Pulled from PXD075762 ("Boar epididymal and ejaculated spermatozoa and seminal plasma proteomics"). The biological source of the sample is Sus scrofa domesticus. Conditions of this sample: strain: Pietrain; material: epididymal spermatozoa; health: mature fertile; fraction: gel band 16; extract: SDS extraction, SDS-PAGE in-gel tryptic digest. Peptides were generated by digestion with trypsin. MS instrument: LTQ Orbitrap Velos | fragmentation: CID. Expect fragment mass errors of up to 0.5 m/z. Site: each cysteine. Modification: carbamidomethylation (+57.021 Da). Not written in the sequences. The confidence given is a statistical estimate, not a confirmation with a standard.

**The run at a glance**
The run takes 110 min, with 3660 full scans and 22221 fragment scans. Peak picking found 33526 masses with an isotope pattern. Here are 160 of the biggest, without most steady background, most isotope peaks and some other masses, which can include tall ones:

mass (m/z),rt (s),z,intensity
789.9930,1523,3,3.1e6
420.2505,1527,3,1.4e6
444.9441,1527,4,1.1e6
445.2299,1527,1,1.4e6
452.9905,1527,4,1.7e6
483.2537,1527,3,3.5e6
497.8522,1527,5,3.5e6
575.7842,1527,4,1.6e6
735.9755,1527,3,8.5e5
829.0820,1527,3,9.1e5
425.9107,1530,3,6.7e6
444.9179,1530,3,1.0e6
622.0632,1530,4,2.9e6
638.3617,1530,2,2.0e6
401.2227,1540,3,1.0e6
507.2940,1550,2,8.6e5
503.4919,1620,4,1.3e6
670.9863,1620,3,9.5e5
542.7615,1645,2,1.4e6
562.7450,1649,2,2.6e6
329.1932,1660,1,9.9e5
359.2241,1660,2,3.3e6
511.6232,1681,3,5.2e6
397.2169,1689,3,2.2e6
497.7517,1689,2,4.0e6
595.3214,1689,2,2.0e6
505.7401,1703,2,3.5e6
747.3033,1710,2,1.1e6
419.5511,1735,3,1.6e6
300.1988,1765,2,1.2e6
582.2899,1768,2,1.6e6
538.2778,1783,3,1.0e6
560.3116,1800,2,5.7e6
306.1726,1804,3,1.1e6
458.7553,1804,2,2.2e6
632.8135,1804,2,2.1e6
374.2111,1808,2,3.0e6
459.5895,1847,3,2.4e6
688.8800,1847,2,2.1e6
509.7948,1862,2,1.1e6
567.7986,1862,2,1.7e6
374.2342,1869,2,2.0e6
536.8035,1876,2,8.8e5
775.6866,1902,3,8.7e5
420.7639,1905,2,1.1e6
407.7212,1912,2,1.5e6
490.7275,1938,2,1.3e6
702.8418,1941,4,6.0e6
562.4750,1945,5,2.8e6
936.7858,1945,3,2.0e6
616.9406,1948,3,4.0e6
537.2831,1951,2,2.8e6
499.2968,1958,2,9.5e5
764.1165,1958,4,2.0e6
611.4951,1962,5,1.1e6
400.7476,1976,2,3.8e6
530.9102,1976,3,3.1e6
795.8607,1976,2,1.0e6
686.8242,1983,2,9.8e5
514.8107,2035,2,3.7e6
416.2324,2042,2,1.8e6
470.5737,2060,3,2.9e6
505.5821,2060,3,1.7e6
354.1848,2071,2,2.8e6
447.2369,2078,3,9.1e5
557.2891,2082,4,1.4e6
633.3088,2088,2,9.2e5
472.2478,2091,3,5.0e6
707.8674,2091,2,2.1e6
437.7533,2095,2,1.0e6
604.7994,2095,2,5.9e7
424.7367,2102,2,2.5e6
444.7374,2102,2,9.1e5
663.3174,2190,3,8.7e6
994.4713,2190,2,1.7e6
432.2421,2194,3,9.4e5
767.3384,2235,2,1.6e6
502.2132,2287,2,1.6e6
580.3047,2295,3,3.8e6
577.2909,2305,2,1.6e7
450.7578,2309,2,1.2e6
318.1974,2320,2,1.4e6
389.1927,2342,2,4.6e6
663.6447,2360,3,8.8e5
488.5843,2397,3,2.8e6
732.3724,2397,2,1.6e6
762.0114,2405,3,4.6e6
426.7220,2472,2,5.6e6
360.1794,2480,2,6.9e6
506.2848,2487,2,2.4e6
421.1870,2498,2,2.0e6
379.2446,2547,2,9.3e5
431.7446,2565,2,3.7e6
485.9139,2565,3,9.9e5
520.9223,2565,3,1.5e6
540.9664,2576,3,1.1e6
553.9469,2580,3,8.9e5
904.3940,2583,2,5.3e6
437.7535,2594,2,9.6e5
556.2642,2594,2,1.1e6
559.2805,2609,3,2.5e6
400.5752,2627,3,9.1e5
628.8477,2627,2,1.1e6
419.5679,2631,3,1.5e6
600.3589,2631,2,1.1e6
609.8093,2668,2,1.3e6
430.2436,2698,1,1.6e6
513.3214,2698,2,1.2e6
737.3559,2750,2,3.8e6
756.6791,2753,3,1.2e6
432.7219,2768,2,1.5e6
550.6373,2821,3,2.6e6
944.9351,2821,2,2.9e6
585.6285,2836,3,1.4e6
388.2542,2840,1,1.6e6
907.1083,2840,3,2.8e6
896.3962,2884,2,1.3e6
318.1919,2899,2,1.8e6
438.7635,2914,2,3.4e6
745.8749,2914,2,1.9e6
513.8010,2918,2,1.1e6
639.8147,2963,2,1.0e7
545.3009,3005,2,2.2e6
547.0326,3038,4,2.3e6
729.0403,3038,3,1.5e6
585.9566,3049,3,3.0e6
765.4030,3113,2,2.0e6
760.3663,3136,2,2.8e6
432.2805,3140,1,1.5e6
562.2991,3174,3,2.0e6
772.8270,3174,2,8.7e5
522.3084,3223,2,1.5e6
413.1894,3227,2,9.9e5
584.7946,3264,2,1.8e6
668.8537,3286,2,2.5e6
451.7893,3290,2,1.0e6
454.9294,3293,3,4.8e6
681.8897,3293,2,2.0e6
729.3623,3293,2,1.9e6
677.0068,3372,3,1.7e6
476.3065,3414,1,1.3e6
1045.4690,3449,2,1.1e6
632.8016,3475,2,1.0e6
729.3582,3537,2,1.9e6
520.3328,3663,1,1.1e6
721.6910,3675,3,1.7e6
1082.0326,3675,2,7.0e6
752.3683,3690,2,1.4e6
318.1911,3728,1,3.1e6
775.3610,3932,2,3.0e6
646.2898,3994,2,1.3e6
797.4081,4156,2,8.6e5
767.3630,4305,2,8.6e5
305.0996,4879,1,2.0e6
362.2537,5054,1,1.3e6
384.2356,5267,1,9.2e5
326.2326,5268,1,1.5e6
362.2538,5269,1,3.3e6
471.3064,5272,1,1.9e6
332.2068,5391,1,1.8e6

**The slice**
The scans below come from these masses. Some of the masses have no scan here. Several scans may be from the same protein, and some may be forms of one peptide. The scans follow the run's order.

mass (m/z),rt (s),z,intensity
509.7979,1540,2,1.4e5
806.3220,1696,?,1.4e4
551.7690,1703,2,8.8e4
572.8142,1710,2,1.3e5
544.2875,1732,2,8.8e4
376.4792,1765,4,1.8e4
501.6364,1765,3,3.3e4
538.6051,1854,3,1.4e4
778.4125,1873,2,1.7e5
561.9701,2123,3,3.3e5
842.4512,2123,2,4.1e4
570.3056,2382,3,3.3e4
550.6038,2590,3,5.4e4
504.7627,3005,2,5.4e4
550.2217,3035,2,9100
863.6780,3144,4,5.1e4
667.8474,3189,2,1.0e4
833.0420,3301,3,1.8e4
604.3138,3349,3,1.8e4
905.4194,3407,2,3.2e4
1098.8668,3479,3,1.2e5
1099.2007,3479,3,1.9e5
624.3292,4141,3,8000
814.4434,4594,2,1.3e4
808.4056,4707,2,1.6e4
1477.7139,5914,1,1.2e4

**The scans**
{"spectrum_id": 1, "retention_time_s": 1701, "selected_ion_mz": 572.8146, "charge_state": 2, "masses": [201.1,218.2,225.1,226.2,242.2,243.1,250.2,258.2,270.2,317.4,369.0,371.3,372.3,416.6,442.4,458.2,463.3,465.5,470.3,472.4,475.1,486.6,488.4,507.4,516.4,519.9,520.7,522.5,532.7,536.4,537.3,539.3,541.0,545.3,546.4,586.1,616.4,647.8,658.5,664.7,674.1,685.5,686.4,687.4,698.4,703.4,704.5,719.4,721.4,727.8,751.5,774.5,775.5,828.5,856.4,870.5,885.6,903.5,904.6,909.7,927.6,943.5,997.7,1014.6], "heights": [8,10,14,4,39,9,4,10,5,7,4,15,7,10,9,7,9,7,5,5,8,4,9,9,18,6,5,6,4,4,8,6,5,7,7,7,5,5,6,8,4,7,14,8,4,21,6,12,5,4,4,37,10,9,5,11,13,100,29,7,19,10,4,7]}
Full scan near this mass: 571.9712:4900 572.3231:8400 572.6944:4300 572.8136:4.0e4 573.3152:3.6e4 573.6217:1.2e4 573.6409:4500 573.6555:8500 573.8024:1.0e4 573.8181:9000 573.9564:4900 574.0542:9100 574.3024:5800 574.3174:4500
Sequence: IQEAGTEVVKA
Posterior probability: 0.99
Protein: Malate dehydrogenase, mitochondrial (MDH2, P00346)
Fragment ions: 201.1 is y2-NH3 | 218.2 is y2 | 225.1 is b2-NH3 | 242.2 is b2 | 317.4 is y3 | 371.3 is b3 | 442.4 is b4 | 507.4 is y10-H2O^2+ | 516.4 is y10^2+ | 545.3 is y5 | 685.5 is y7-H2O | 686.4 is y7-NH3 | 687.4 is y7-NH3 isotope | 703.4 is y7 | 704.5 is y7 isotope | 774.5 is y8 | 775.5 is y8 isotope | 828.5 is b8 | 885.6 is y9-H2O | 903.5 is y9 | 904.6 is y9 isotope | 927.6 is b9 | 1014.6 is y10-NH3

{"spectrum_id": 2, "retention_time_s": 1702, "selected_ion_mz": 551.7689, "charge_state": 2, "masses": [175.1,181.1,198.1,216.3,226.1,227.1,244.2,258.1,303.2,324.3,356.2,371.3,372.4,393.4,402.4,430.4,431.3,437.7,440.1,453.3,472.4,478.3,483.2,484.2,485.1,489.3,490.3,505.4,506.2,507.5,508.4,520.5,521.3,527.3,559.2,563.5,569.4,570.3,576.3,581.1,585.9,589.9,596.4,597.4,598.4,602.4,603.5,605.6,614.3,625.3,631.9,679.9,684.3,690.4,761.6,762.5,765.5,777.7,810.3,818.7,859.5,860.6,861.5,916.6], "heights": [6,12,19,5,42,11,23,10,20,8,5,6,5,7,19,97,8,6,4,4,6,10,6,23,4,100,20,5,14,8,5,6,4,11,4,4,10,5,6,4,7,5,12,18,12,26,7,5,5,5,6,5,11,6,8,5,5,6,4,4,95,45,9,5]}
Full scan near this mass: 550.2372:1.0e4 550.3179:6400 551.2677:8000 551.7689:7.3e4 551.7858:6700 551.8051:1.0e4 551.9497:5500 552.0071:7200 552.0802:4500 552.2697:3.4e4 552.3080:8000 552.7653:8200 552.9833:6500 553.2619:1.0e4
Sequence: QDPCISVQR
Posterior probability: 0.99
Protein: Maestro heat like repeat family member 2B (MROH2B, A0A4X1T1L3)
Fragment ions: 175.1 is y1 | 216.3 is a2 | 226.1 is b2-H2O | 244.2 is b2 | 303.2 is y2 | 324.3 is b3-NH3 | 402.4 is y3 | 430.4 is y7^2+ | 483.2 is b4-H2O | 484.2 is b4-NH3 | 485.1 is b4-NH3 isotope | 489.3 is y4 | 490.3 is y4 isotope | 602.4 is y5 | 603.5 is y5 isotope | 614.3 is b5 | 684.3 is b6-NH3 | 859.5 is y7 | 860.6 is y7 isotope

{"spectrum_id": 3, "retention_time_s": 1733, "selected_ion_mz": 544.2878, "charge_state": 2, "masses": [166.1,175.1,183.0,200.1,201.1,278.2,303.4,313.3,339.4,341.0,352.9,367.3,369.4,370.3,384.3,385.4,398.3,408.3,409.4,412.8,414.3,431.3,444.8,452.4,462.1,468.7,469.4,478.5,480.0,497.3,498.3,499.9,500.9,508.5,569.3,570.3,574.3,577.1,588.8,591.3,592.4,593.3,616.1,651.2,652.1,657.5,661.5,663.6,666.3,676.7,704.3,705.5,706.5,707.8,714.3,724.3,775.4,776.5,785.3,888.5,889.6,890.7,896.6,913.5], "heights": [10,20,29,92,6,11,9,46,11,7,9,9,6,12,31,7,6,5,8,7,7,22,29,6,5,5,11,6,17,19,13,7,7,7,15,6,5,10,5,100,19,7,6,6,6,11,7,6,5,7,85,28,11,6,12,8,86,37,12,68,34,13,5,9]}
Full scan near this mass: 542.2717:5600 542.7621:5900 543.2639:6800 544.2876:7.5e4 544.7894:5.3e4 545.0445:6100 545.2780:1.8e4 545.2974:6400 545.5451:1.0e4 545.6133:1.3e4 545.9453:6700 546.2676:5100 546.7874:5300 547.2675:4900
Sequence: AQLALCQQR
Posterior probability: 0.99
Protein: peptidylprolyl isomerase (A0A8D1LK55)
Fragment ions: 175.1 is y1 | 183.0 is b2-NH3 | 200.1 is b2 | 313.3 is b3 | 352.9 is y5^2+ | 384.3 is b4 | 385.4 is b4 isotope | 414.3 is y3-NH3 | 431.3 is y3 | 444.8 is y7^2+ | 497.3 is b5 | 574.3 is y4-NH3 | 591.3 is y4 | 592.4 is y4 isotope | 657.5 is b6 | 704.3 is y5 | 705.5 is y5 isotope | 775.4 is y6 | 776.5 is y6 isotope | 785.3 is b7 | 888.5 is y7 | 889.6 is y7 isotope | 913.5 is b8

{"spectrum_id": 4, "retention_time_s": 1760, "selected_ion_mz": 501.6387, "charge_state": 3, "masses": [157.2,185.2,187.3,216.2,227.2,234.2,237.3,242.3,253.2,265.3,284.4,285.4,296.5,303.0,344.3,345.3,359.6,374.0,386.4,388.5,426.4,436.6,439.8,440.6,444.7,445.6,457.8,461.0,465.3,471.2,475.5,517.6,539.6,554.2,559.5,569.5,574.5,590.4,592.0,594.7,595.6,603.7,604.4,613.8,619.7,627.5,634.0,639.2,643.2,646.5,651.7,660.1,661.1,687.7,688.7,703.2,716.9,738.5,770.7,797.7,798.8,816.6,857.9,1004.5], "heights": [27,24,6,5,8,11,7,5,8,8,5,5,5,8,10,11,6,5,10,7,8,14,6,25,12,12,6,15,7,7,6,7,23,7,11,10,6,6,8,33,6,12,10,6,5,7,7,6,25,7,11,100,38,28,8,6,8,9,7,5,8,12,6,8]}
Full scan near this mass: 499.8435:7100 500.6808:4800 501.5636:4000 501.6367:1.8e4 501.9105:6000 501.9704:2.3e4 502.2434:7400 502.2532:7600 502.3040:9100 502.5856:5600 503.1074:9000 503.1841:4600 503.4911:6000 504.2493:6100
Sequence: AIIQYKVPVKESK
Posterior probability: 0.90
Protein: Long-chain-fatty-acid--CoA ligase ACSBG2 (ACSBG2, A0A4X1VSP4)
Fragment ions: 157.2 is a2 | 185.2 is b2 | 216.2 is y2-H2O | 234.2 is y2 | 344.3 is y6^2+ | 345.3 is y3-H2O | 426.4 is b4 | 440.6 is y11^3+ | 539.6 is y9^2+ | 590.4 is y5 | 594.7 is y10-H2O^2+ | 603.7 is y10^2+ | 660.1 is y11^2+ | 687.7 is y6 | 688.7 is y6 isotope | 816.6 is b7

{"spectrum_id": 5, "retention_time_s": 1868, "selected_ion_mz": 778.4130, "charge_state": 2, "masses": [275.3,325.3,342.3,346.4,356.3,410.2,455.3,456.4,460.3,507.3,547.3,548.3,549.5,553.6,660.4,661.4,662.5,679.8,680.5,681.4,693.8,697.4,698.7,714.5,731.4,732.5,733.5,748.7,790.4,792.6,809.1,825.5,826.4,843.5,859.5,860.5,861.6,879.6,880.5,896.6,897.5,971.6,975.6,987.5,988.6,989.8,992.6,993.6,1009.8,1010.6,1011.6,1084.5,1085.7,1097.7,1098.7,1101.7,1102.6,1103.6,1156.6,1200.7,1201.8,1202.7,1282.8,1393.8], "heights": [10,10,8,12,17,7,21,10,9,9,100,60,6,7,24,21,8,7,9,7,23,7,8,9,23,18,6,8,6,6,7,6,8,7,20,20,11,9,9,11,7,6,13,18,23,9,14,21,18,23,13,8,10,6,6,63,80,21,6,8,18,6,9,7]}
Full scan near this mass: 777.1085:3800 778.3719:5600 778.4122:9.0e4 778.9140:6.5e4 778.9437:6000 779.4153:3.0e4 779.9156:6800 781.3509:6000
Sequence: GINAVNQQAISNAQK
Posterior probability: 0.99
Protein: Long-chain-fatty-acid--CoA ligase ACSBG2 (ACSBG2, A0A4X1VSP4)
Fragment ions: 275.3 is y2 | 346.4 is y3 | 356.3 is b4 | 455.3 is b5 | 460.3 is y4 | 547.3 is y5 | 660.4 is y6 | 680.5 is b7-NH3 | 697.4 is b7 | 731.4 is y7 | 825.5 is b8 | 859.5 is y8 | 896.6 is b9 | 897.5 is b9 isotope | 987.5 is y9 | 992.6 is b10-NH3 | 1101.7 is y10 | 1200.7 is y11

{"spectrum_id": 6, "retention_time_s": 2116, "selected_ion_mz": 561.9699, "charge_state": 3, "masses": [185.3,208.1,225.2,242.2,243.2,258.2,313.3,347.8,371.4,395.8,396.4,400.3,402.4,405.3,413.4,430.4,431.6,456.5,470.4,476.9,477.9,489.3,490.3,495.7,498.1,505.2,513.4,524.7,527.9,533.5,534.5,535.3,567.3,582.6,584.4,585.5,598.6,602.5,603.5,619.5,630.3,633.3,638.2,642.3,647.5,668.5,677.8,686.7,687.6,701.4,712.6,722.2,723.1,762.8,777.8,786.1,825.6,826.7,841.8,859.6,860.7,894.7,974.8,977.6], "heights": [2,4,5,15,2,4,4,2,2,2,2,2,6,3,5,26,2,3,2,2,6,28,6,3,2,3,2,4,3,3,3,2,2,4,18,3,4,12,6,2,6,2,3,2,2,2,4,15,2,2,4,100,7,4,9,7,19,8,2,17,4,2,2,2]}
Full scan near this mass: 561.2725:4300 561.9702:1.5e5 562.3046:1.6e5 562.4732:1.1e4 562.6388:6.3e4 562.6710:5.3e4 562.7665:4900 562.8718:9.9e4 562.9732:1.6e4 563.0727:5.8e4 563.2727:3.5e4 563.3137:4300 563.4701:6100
Against scan 2, this peptide measures about 581.36 Da heavier. Shared peaks include that scan's y3, y4, y5, y7 and y7^2+. Shifted by that mass: that scan's b2 to 825.6 (b7 here).
Sequence: LQALRQDPCISVQR
Posterior probability: 0.99
Protein: Maestro heat like repeat family member 2B (MROH2B, A0A4X1T1L3)
Fragment ions: 225.2 is b2-NH3 | 242.2 is b2 | 313.3 is b3 | 402.4 is y3 | 413.4 is b7^2+ | 430.4 is y7^2+ | 489.3 is y4 | 490.3 is y4 isotope | 582.6 is b5 | 584.4 is y5-H2O | 598.6 is b10^2+ | 602.5 is y5 | 603.5 is y5 isotope | 686.7 is y11^2+ | 722.2 is y12^2+ | 786.1 is y13^2+ | 825.6 is b7 | 826.7 is b7 isotope | 859.6 is y7 | 860.7 is y7 isotope

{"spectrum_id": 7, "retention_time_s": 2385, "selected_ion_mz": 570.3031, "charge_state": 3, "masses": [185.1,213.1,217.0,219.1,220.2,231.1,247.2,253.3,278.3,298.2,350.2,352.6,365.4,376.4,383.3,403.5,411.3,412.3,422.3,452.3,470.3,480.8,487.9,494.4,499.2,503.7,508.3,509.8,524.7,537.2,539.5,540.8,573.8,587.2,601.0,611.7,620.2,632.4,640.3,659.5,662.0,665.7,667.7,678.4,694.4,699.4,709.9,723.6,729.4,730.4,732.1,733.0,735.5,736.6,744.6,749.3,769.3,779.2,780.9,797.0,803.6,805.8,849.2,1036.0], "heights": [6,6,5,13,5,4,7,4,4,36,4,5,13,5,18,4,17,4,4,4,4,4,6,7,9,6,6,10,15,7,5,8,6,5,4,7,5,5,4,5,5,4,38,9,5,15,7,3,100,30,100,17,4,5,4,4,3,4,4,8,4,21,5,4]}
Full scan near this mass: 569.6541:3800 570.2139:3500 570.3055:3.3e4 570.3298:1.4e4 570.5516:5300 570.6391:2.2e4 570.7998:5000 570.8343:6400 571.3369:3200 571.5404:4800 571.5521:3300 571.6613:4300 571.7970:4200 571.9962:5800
Sequence: VFEGNRPTNSIVFTK
Posterior probability: 0.35
Protein: Glucose-6-phosphate isomerase (GPI, P08059), if the peptide is right
Fragment ions: 219.1 is a2 | 231.1 is y2-NH3 | 247.2 is b2 | 376.4 is b3 | 494.4 is y4 | 499.2 is b9-H2O^2+ | 508.3 is b9^2+ | 667.7 is y12^2+ | 694.4 is y6 | 732.1 is y13^2+ | 805.8 is y14^2+

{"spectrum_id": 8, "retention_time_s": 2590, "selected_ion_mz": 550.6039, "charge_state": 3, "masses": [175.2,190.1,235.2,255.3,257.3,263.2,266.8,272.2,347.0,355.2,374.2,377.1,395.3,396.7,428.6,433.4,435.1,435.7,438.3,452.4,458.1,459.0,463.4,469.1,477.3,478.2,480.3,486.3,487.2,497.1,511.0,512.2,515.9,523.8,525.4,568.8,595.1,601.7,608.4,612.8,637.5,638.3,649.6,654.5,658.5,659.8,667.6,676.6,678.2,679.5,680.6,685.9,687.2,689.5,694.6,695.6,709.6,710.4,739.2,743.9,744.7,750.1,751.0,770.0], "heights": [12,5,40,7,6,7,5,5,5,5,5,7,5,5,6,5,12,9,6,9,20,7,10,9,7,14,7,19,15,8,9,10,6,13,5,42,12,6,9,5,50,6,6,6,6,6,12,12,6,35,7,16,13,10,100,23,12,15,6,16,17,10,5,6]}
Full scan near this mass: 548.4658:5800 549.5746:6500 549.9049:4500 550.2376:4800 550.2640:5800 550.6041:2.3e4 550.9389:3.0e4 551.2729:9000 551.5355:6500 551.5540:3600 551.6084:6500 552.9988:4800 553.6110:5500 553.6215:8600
Sequence: YVNHWRDFPYPR
Posterior probability: 0.99
Protein: Maestro heat like repeat family member 2B (MROH2B, A0A4X1T1L3)
Fragment ions: 175.2 is y1 | 235.2 is a2 | 255.3 is y2-NH3 | 263.2 is b2 | 272.2 is y2 | 486.3 is b7^2+ or a4 | 568.8 is y8^2+ | 608.4 is b9^2+ | 637.5 is y9^2+ | 679.5 is y5 | 680.6 is y5 isotope | 694.6 is y10^2+ | 743.9 is y11^2+

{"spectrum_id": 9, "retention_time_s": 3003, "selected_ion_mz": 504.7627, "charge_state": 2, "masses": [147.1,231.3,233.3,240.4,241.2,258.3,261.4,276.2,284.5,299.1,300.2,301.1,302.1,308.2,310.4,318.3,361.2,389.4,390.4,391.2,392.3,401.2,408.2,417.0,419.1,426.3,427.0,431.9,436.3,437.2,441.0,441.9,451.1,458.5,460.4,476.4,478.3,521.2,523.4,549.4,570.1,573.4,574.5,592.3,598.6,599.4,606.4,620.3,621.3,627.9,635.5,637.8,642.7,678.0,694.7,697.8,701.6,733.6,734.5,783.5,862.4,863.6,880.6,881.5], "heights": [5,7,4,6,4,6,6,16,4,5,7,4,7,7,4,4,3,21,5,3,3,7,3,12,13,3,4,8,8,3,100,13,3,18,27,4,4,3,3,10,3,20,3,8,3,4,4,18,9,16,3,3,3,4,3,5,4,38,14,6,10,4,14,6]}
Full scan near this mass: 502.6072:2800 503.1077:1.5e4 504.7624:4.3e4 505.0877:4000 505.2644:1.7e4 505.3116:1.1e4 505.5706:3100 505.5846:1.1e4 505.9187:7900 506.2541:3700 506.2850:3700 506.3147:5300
Sequence: GAFCLALEK
Posterior probability: 0.99
Protein: Maestro heat like repeat family member 2B (MROH2B, A0A4X1T1L3)
Fragment ions: 147.1 is y1 | 276.2 is y2 or b3 | 389.4 is y3 | 390.4 is y3 isotope | 436.3 is b4 | 437.2 is b4 isotope | 441.0 is y7^2+ | 460.4 is y4 | 549.4 is b5 | 573.4 is y5 | 574.5 is y5 isotope | 620.3 is b6 | 621.3 is b6 isotope | 733.6 is y6 | 734.5 is y6 isotope | 862.4 is b8 | 863.6 is y7-NH3 | 880.6 is y7 | 881.5 is y7 isotope

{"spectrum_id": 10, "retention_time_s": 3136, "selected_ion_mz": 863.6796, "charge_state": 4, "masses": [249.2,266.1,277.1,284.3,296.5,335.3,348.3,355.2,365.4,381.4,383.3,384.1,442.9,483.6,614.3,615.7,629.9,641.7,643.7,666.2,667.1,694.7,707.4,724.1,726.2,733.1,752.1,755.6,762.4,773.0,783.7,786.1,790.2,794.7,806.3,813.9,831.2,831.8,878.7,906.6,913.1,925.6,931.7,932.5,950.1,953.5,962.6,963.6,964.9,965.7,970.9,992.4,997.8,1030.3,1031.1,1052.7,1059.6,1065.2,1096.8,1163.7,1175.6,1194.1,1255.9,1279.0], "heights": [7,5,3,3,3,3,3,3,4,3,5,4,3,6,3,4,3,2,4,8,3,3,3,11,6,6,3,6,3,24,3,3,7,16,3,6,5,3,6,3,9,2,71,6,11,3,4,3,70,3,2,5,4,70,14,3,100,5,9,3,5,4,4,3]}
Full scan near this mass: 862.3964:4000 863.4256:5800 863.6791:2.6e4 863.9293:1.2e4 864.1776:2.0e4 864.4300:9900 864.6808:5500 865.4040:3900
Sequence: YLSPVVGGSQAQHLDNPELDAEASSPDLQTRR picked at isotope +1
Posterior probability: 0.60
Protein: Glypican 2 (GPC2, A0A8D0QZT8), if the peptide is right
Fragment ions: 249.2 is a2 | 277.1 is b2 | 666.2 is y12^2+ or y18-H2O^3+ | 931.7 is y26^3+ | 950.1 is y17^2+ | 964.9 is y27^3+ | 1030.3 is y29^3+ | 1059.6 is y9 or b11 | 1096.8 is b21^2+ or y31^3+

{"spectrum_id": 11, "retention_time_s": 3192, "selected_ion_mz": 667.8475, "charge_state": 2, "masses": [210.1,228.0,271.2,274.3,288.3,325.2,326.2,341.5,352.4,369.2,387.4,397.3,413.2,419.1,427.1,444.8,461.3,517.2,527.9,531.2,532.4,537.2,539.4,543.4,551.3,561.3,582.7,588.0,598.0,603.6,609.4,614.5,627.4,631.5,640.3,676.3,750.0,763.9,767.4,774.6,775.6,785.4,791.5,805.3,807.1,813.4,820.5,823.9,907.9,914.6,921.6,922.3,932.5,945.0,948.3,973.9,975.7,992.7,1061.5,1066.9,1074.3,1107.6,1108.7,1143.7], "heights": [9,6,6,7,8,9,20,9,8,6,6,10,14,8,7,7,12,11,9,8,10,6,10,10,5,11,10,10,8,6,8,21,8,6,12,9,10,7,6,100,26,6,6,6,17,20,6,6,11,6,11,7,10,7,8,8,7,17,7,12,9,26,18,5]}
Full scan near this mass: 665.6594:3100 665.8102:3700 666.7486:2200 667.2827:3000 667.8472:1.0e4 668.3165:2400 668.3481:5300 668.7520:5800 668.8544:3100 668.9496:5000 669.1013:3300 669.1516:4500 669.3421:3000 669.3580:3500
Sequence: QVDAFCQVIVR
Posterior probability: 0.99
Protein: Probable serine carboxypeptidase CPVL (CPVL, A0A4X1TGI5)
Fragment ions: 274.3 is y2 | 325.2 is b3-H2O | 326.2 is b3-NH3 | 369.2 is y3-H2O | 387.4 is y3 | 397.3 is b4-NH3 | 461.3 is y7^2+ | 561.3 is b5 | 614.5 is y5 | 774.6 is y6 | 775.6 is y6 isotope | 921.6 is y7 | 992.7 is y8 | 1061.5 is b9 | 1107.6 is y9 | 1108.7 is y9 isotope | 1143.7 is b10-NH3

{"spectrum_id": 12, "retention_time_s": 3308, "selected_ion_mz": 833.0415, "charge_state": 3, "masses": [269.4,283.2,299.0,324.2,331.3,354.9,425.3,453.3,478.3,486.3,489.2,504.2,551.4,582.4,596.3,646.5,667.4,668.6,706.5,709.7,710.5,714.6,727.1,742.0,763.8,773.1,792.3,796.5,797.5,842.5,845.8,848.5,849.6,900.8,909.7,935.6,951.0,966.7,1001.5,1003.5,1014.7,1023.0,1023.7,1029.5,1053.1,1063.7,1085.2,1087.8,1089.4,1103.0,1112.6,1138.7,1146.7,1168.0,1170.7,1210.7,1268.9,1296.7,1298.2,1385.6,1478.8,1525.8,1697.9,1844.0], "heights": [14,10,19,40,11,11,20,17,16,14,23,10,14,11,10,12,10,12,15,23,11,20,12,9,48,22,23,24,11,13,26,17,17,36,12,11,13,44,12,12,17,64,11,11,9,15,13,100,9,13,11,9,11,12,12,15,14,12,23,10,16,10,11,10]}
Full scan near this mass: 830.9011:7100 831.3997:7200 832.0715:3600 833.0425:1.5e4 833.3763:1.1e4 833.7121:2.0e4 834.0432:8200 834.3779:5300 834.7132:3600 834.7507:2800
Sequence: YCEINEYGGNSFSKPCIFPSK
Posterior probability: 0.99
Protein: Epididymal sperm-binding protein 1 (ELSPBP1, Q7YR83)
Fragment ions: 324.2 is b2 | 331.3 is y3 | 453.3 is b3 | 478.3 is y4 | 706.5 is y12^2+ | 763.8 is y14^2+ | 792.3 is b6-NH3 | 848.5 is y7 | 900.8 is y16-H2O^2+ | 909.7 is y16^2+ | 966.7 is y17^2+ | 1001.5 is a8 or b17-H2O^2+ | 1023.0 is y18^2+ | 1029.5 is b8 | 1063.7 is y9 | 1087.8 is y19^2+ | 1210.7 is y10 | 1525.8 is y14

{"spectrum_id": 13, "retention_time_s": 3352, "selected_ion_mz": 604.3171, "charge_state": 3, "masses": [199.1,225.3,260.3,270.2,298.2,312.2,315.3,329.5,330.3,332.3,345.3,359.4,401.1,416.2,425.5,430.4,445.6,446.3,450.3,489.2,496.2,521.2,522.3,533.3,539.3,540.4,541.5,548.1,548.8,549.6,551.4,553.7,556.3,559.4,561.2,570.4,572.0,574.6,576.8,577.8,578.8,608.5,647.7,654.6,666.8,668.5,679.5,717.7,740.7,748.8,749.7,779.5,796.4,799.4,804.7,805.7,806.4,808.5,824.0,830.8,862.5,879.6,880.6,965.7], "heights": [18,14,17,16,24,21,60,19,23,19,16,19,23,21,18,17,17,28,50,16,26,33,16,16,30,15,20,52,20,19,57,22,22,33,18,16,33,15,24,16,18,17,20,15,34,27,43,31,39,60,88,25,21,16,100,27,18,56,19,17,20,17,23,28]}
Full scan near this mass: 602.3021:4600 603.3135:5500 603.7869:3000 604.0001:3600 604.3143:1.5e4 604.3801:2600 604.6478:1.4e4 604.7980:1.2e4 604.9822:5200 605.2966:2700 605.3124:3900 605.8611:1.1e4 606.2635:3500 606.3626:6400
Sequence: WQGM[Oxidation]IPHDTAVLLTGR
Posterior probability: 0.70
Protein: Disintegrin and metalloproteinase domain-containing protein 20-like (LOC100525589, A0A8D0UCH4), if the peptide is right
Fragment ions: 298.2 is b2-NH3 | 315.3 is b2 | 446.3 is y4 | 559.4 is y5 | 748.8 is y14^2+

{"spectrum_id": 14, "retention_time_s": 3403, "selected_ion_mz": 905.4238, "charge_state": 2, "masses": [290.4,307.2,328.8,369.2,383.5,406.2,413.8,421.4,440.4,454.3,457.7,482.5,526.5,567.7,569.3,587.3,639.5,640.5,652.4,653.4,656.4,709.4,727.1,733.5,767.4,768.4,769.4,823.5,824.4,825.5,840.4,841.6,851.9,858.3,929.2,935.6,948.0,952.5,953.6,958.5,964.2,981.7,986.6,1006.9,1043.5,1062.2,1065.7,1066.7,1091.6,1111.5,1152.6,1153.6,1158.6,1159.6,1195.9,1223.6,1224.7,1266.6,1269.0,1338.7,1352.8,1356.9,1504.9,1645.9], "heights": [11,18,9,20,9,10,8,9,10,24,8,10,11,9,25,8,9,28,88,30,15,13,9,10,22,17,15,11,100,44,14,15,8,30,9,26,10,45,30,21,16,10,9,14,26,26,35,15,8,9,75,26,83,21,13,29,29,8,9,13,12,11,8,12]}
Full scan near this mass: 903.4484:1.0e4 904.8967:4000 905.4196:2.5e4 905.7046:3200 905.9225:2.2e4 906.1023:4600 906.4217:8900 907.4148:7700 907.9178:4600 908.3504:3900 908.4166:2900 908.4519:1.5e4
Sequence: SLADAEASLQGDPTFCK
Posterior probability: 0.99
Protein: Outer dynein arm-docking complex subunit 4 (A0A8D1T7N7)
Fragment ions: 307.2 is y2 | 369.2 is b4-H2O | 454.3 is y3 | 569.3 is b6-H2O | 587.3 is b6 | 652.4 is y5 | 653.4 is y5 isotope | 767.4 is y6 | 824.4 is y7 | 825.5 is y7 isotope | 840.4 is b9-H2O | 952.5 is y8 | 953.6 is y8 isotope | 958.5 is a10 | 986.6 is b10 | 1043.5 is b11 | 1065.7 is y9 | 1066.7 is y9 isotope | 1152.6 is y10 | 1153.6 is y10 isotope | 1158.6 is b12 | 1159.6 is b12 isotope | 1223.6 is y11 | 1338.7 is b14-H2O | 1352.8 is y12

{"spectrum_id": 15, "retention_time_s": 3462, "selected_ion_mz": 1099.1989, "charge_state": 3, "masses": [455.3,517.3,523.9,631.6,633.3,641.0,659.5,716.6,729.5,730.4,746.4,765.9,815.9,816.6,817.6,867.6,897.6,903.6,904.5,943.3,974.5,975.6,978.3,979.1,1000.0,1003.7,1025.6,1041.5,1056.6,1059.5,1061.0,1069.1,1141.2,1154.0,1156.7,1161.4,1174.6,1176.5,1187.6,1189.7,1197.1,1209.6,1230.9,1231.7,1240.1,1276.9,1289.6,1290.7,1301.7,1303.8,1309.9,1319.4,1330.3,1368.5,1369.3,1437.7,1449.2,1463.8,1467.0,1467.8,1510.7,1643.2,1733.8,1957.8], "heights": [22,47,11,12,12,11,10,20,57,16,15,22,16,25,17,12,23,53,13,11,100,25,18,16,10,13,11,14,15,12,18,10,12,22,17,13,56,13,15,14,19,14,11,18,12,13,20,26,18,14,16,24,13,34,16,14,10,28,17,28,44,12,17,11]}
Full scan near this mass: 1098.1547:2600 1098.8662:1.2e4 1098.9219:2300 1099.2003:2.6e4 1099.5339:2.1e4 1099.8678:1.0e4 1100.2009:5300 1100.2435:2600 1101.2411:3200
Sequence: YLSPVVGGSQAQHLDN[Deamidated]PELDAEASSPDLQTR
Posterior probability: 0.45
Lower-ranked matches: YLSPVVGGSQAQHLDNPELDAEASSPDLQTR picked at isotope +1 [0.30]; YLSPVVGGSQ[Deamidated]AQHLDNPELDAEASSPDLQTR [0.15]
Protein: Glypican 2 (GPC2, A0A8D0QZT8)
Fragment ions for the leading candidate: 517.3 is y4 | 659.5 is b6 | 716.6 is b7 | 729.5 is y6 | 730.4 is y6 isotope | 816.6 is y7 | 817.6 is y7 isotope | 903.6 is y8 | 904.5 is y8 isotope | 974.5 is y9 | 975.6 is y9 isotope | 1059.5 is b11 | 1156.7 is y11-H2O | 1161.4 is b22^2+ | 1174.6 is y11 | 1187.6 is b12 | 1197.1 is b23^2+ | 1231.7 is b24-H2O^2+ | 1289.6 is y12 | 1290.7 is y24^2+ | 1319.4 is y25^2+ | 1368.5 is y26^2+ | 1437.7 is b14 or b28-H2O^2+ | 1467.0 is y28^2+ | 1510.7 is b29^2+ or y29^2+

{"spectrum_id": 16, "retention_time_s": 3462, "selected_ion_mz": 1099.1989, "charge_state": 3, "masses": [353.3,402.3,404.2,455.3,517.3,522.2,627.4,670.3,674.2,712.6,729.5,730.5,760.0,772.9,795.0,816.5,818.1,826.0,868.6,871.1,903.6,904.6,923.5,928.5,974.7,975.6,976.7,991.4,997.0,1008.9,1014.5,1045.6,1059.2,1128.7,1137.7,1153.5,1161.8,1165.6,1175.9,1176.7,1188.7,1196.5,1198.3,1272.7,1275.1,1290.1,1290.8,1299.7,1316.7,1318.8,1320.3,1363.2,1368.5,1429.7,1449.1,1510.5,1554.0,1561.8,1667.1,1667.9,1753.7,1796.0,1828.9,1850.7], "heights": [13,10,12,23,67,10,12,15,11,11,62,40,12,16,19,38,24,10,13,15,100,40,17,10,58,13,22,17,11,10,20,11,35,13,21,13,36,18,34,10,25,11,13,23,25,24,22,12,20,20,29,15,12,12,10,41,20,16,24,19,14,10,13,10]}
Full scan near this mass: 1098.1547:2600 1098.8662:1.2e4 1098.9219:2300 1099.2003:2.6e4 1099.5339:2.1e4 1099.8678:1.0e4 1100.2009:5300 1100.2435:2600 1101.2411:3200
Sequence: YLSPVVGGSQAQ[Deamidated]HLDNPELDAEASSPDLQTR
Posterior probability: 0.40
Lower-ranked matches: YLSPVVGGSQ[Deamidated]AQHLDNPELDAEASSPDLQTR [0.35]; YLSPVVGGSQAQHLDN[Deamidated]PELDAEASSPDLQTR [0.10]; YLSPVVGGSQAQHLDNPELDAEASSPDLQTR picked at isotope +1 [0.10]
Protein: Glypican 2 (GPC2, A0A8D0QZT8)
Fragment ions for the leading candidate: 404.2 is y3 | 517.3 is y4 | 729.5 is y6 | 816.5 is y7 | 903.6 is y8 | 904.6 is y8 isotope | 974.7 is y9 | 975.6 is y9 isotope | 1161.8 is b22^2+ | 1188.7 is b12 | 1272.7 is y12-NH3 | 1290.8 is y24^2+ | 1510.5 is y29^2+ | 1554.0 is b15

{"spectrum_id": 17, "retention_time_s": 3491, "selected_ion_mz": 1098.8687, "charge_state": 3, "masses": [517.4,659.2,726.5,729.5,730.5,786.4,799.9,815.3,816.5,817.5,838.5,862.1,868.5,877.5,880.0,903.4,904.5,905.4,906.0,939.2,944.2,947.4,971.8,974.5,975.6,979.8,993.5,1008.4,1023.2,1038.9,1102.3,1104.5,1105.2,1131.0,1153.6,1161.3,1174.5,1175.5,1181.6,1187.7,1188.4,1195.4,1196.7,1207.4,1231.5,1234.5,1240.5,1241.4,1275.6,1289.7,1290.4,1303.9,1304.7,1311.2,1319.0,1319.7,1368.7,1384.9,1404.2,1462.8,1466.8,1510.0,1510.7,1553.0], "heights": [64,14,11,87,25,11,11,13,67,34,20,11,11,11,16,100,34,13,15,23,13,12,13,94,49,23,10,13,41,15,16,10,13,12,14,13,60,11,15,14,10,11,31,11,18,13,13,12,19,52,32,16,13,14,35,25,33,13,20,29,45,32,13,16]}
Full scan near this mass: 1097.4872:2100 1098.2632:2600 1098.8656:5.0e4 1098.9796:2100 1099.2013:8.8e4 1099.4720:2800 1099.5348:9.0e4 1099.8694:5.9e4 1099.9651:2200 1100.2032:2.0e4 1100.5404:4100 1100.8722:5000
Sequence: YLSPVVGGSQAQHLDNPELDAEASSPDLQTR
Posterior probability: 0.99
Protein: Glypican 2 (GPC2, A0A8D0QZT8)
Fragment ions: 517.4 is y4 | 729.5 is y6 | 730.5 is y6 isotope | 816.5 is y7 | 817.5 is y7 isotope | 903.4 is y8 | 904.5 is y8 isotope | 974.5 is y9 | 975.6 is y9 isotope | 1161.3 is b22^2+ | 1174.5 is y11 | 1175.5 is y11 isotope | 1187.7 is b12 | 1196.7 is b23^2+ | 1289.7 is y12 | 1319.0 is y25^2+ | 1510.0 is y29^2+

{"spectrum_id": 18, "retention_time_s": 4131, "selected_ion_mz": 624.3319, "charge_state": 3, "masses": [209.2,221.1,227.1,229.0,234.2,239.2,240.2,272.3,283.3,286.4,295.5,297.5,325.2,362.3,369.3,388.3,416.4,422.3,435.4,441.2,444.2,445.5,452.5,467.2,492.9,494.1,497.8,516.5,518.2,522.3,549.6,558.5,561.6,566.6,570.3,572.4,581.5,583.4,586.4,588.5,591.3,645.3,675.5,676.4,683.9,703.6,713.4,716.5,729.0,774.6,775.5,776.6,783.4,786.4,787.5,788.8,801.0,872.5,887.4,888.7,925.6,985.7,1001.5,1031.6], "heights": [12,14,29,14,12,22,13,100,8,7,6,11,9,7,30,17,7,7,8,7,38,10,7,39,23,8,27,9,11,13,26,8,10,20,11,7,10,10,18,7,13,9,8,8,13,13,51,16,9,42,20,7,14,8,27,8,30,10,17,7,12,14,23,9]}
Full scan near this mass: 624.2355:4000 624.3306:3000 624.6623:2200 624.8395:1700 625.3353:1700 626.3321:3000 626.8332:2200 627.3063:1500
Sequence: VRGFWAGLPLAVCGDPR
Posterior probability: 0.90
Protein: Glypican 2 (GPC2, A0A8D0QZT8)
Fragment ions: 239.2 is b2-NH3 | 272.3 is y2 | 369.3 is y3-H2O | 444.2 is y4 or y8^2+ | 492.9 is y9^2+ or b9^2+ | 549.6 is y10^2+ or b10^2+ | 703.6 is y6 | 774.6 is y7 or b7 | 887.4 is y8 or b8

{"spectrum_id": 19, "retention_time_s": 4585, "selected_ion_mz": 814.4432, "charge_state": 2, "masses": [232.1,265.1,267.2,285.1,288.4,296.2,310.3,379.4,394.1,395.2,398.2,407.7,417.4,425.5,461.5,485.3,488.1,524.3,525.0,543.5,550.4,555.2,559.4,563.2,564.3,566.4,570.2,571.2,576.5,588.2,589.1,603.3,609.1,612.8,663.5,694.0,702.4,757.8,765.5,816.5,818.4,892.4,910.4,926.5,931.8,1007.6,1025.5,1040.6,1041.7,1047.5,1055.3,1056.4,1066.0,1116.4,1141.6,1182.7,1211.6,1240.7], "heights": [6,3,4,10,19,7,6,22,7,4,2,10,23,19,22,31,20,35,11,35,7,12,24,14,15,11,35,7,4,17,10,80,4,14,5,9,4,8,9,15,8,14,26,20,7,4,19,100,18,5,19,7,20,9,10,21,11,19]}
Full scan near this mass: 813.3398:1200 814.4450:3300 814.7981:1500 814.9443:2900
Sequence: TAAGSSLPQLVWELR
Posterior probability: 0.90
Protein: Glypican 2 (GPC2, A0A8D0QZT8)
Fragment ions: 288.4 is y2 | 417.4 is y3 | 570.2 is b7-H2O | 571.2 is b7-H2O isotope | 588.2 is b7 | 603.3 is y4 | 702.4 is y5 | 926.5 is b10 | 1007.6 is b11-H2O | 1025.5 is b11 | 1040.6 is y8 | 1041.7 is y8 isotope | 1211.6 is b12 | 1240.7 is y10

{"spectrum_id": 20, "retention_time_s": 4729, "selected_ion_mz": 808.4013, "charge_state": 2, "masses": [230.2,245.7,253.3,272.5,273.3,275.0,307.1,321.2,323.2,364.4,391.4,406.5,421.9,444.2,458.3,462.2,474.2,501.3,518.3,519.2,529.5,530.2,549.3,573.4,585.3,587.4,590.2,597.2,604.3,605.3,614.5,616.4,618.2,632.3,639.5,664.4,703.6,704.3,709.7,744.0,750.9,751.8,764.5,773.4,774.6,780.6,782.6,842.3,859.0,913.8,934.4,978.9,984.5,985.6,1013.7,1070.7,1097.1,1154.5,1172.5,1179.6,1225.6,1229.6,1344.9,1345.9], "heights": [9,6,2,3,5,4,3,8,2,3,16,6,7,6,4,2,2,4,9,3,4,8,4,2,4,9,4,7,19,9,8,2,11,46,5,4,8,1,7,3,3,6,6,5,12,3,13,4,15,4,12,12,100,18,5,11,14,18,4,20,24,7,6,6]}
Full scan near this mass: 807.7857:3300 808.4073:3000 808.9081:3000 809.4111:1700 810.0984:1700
Sequence: GFWAGLPLAVCGDPR
Posterior probability: 0.90
Protein: Glypican 2 (GPC2, A0A8D0QZT8)
Fragment ions: 391.4 is b3 | 462.2 is b4 | 501.3 is b5-H2O | 549.3 is y10^2+ | 587.4 is y5-NH3 | 604.3 is y5 or a6 | 614.5 is b6-H2O | 632.3 is b6 | 703.6 is y6 | 774.6 is y7 | 842.3 is b8 | 984.5 is y9 | 985.6 is y9 isotope | 1154.5 is y11 | 1172.5 is b11 | 1225.6 is y12 | 1229.6 is b12 | 1344.9 is b13

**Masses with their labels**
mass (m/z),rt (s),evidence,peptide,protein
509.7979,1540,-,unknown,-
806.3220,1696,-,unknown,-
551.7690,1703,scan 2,QDPCISVQR,MROH2B
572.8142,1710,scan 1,IQEAGTEVVKA,MDH2
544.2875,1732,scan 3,AQLALCQQR,peptidylprolyl isomerase (A0A8D1LK55)
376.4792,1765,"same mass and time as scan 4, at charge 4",AIIQYKVPVKESK,ACSBG2
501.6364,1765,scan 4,AIIQYKVPVKESK,ACSBG2
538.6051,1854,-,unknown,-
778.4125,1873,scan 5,GINAVNQQAISNAQK,ACSBG2
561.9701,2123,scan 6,LQALRQDPCISVQR,MROH2B
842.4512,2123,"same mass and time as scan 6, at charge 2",LQALRQDPCISVQR,MROH2B
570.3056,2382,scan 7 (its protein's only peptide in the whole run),VFEGNRPTNSIVFTK (only a guess),"GPI, if the peptide is right (rests on one peptide)"
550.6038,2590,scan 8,YVNHWRDFPYPR,MROH2B
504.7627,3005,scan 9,GAFCLALEK,MROH2B
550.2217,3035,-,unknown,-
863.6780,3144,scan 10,YLSPVVGGSQAQHLDNPELDAEASSPDLQTRR picked at isotope +1 (uncertain),"GPC2, if the peptide is right"
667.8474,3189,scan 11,QVDAFCQVIVR,CPVL
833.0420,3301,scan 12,YCEINEYGGNSFSKPCIFPSK,ELSPBP1
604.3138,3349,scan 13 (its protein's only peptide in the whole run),WQGM[Oxidation]IPHDTAVLLTGR (uncertain),"Disintegrin and metalloproteinase domain-containing protein 20-like (A0A8D0UCH4), if the peptide is right (rests on one peptide)"
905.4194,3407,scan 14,SLADAEASLQGDPTFCK,Outer dynein arm-docking complex subunit 4 (A0A8D1T7N7)
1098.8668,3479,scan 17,YLSPVVGGSQAQHLDNPELDAEASSPDLQTR,GPC2
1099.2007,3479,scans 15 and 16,YLSPVVGGSQAQHLDN[Deamidated]PELDAEASSPDLQTR (modification uncertain),GPC2
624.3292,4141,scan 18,VRGFWAGLPLAVCGDPR,GPC2
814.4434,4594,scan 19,TAAGSSLPQLVWELR,GPC2
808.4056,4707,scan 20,GFWAGLPLAVCGDPR,GPC2
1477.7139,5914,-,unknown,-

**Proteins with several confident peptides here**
- Scans 2, 6, 8 and 9: 4 peptides of Maestro heat like repeat family member 2B (MROH2B, A0A4X1T1L3). These scans cover residues 149-157, 165-176 and 1553-1566 of its 1586 residues.
- Scans 4 and 5: 2 peptides of Long-chain-fatty-acid--CoA ligase ACSBG2 (ACSBG2, A0A4X1VSP4). These scans cover residues 183-195 and 618-632 of its 674 residues.
- Scans 15, 16, 17, 18, 19 and 20: 4 peptides of Glypican 2 (GPC2, A0A8D0QZT8). These scans cover residues 381-395, 401-417 and 438-468 of its 577 residues. Scan 10 may belong here too.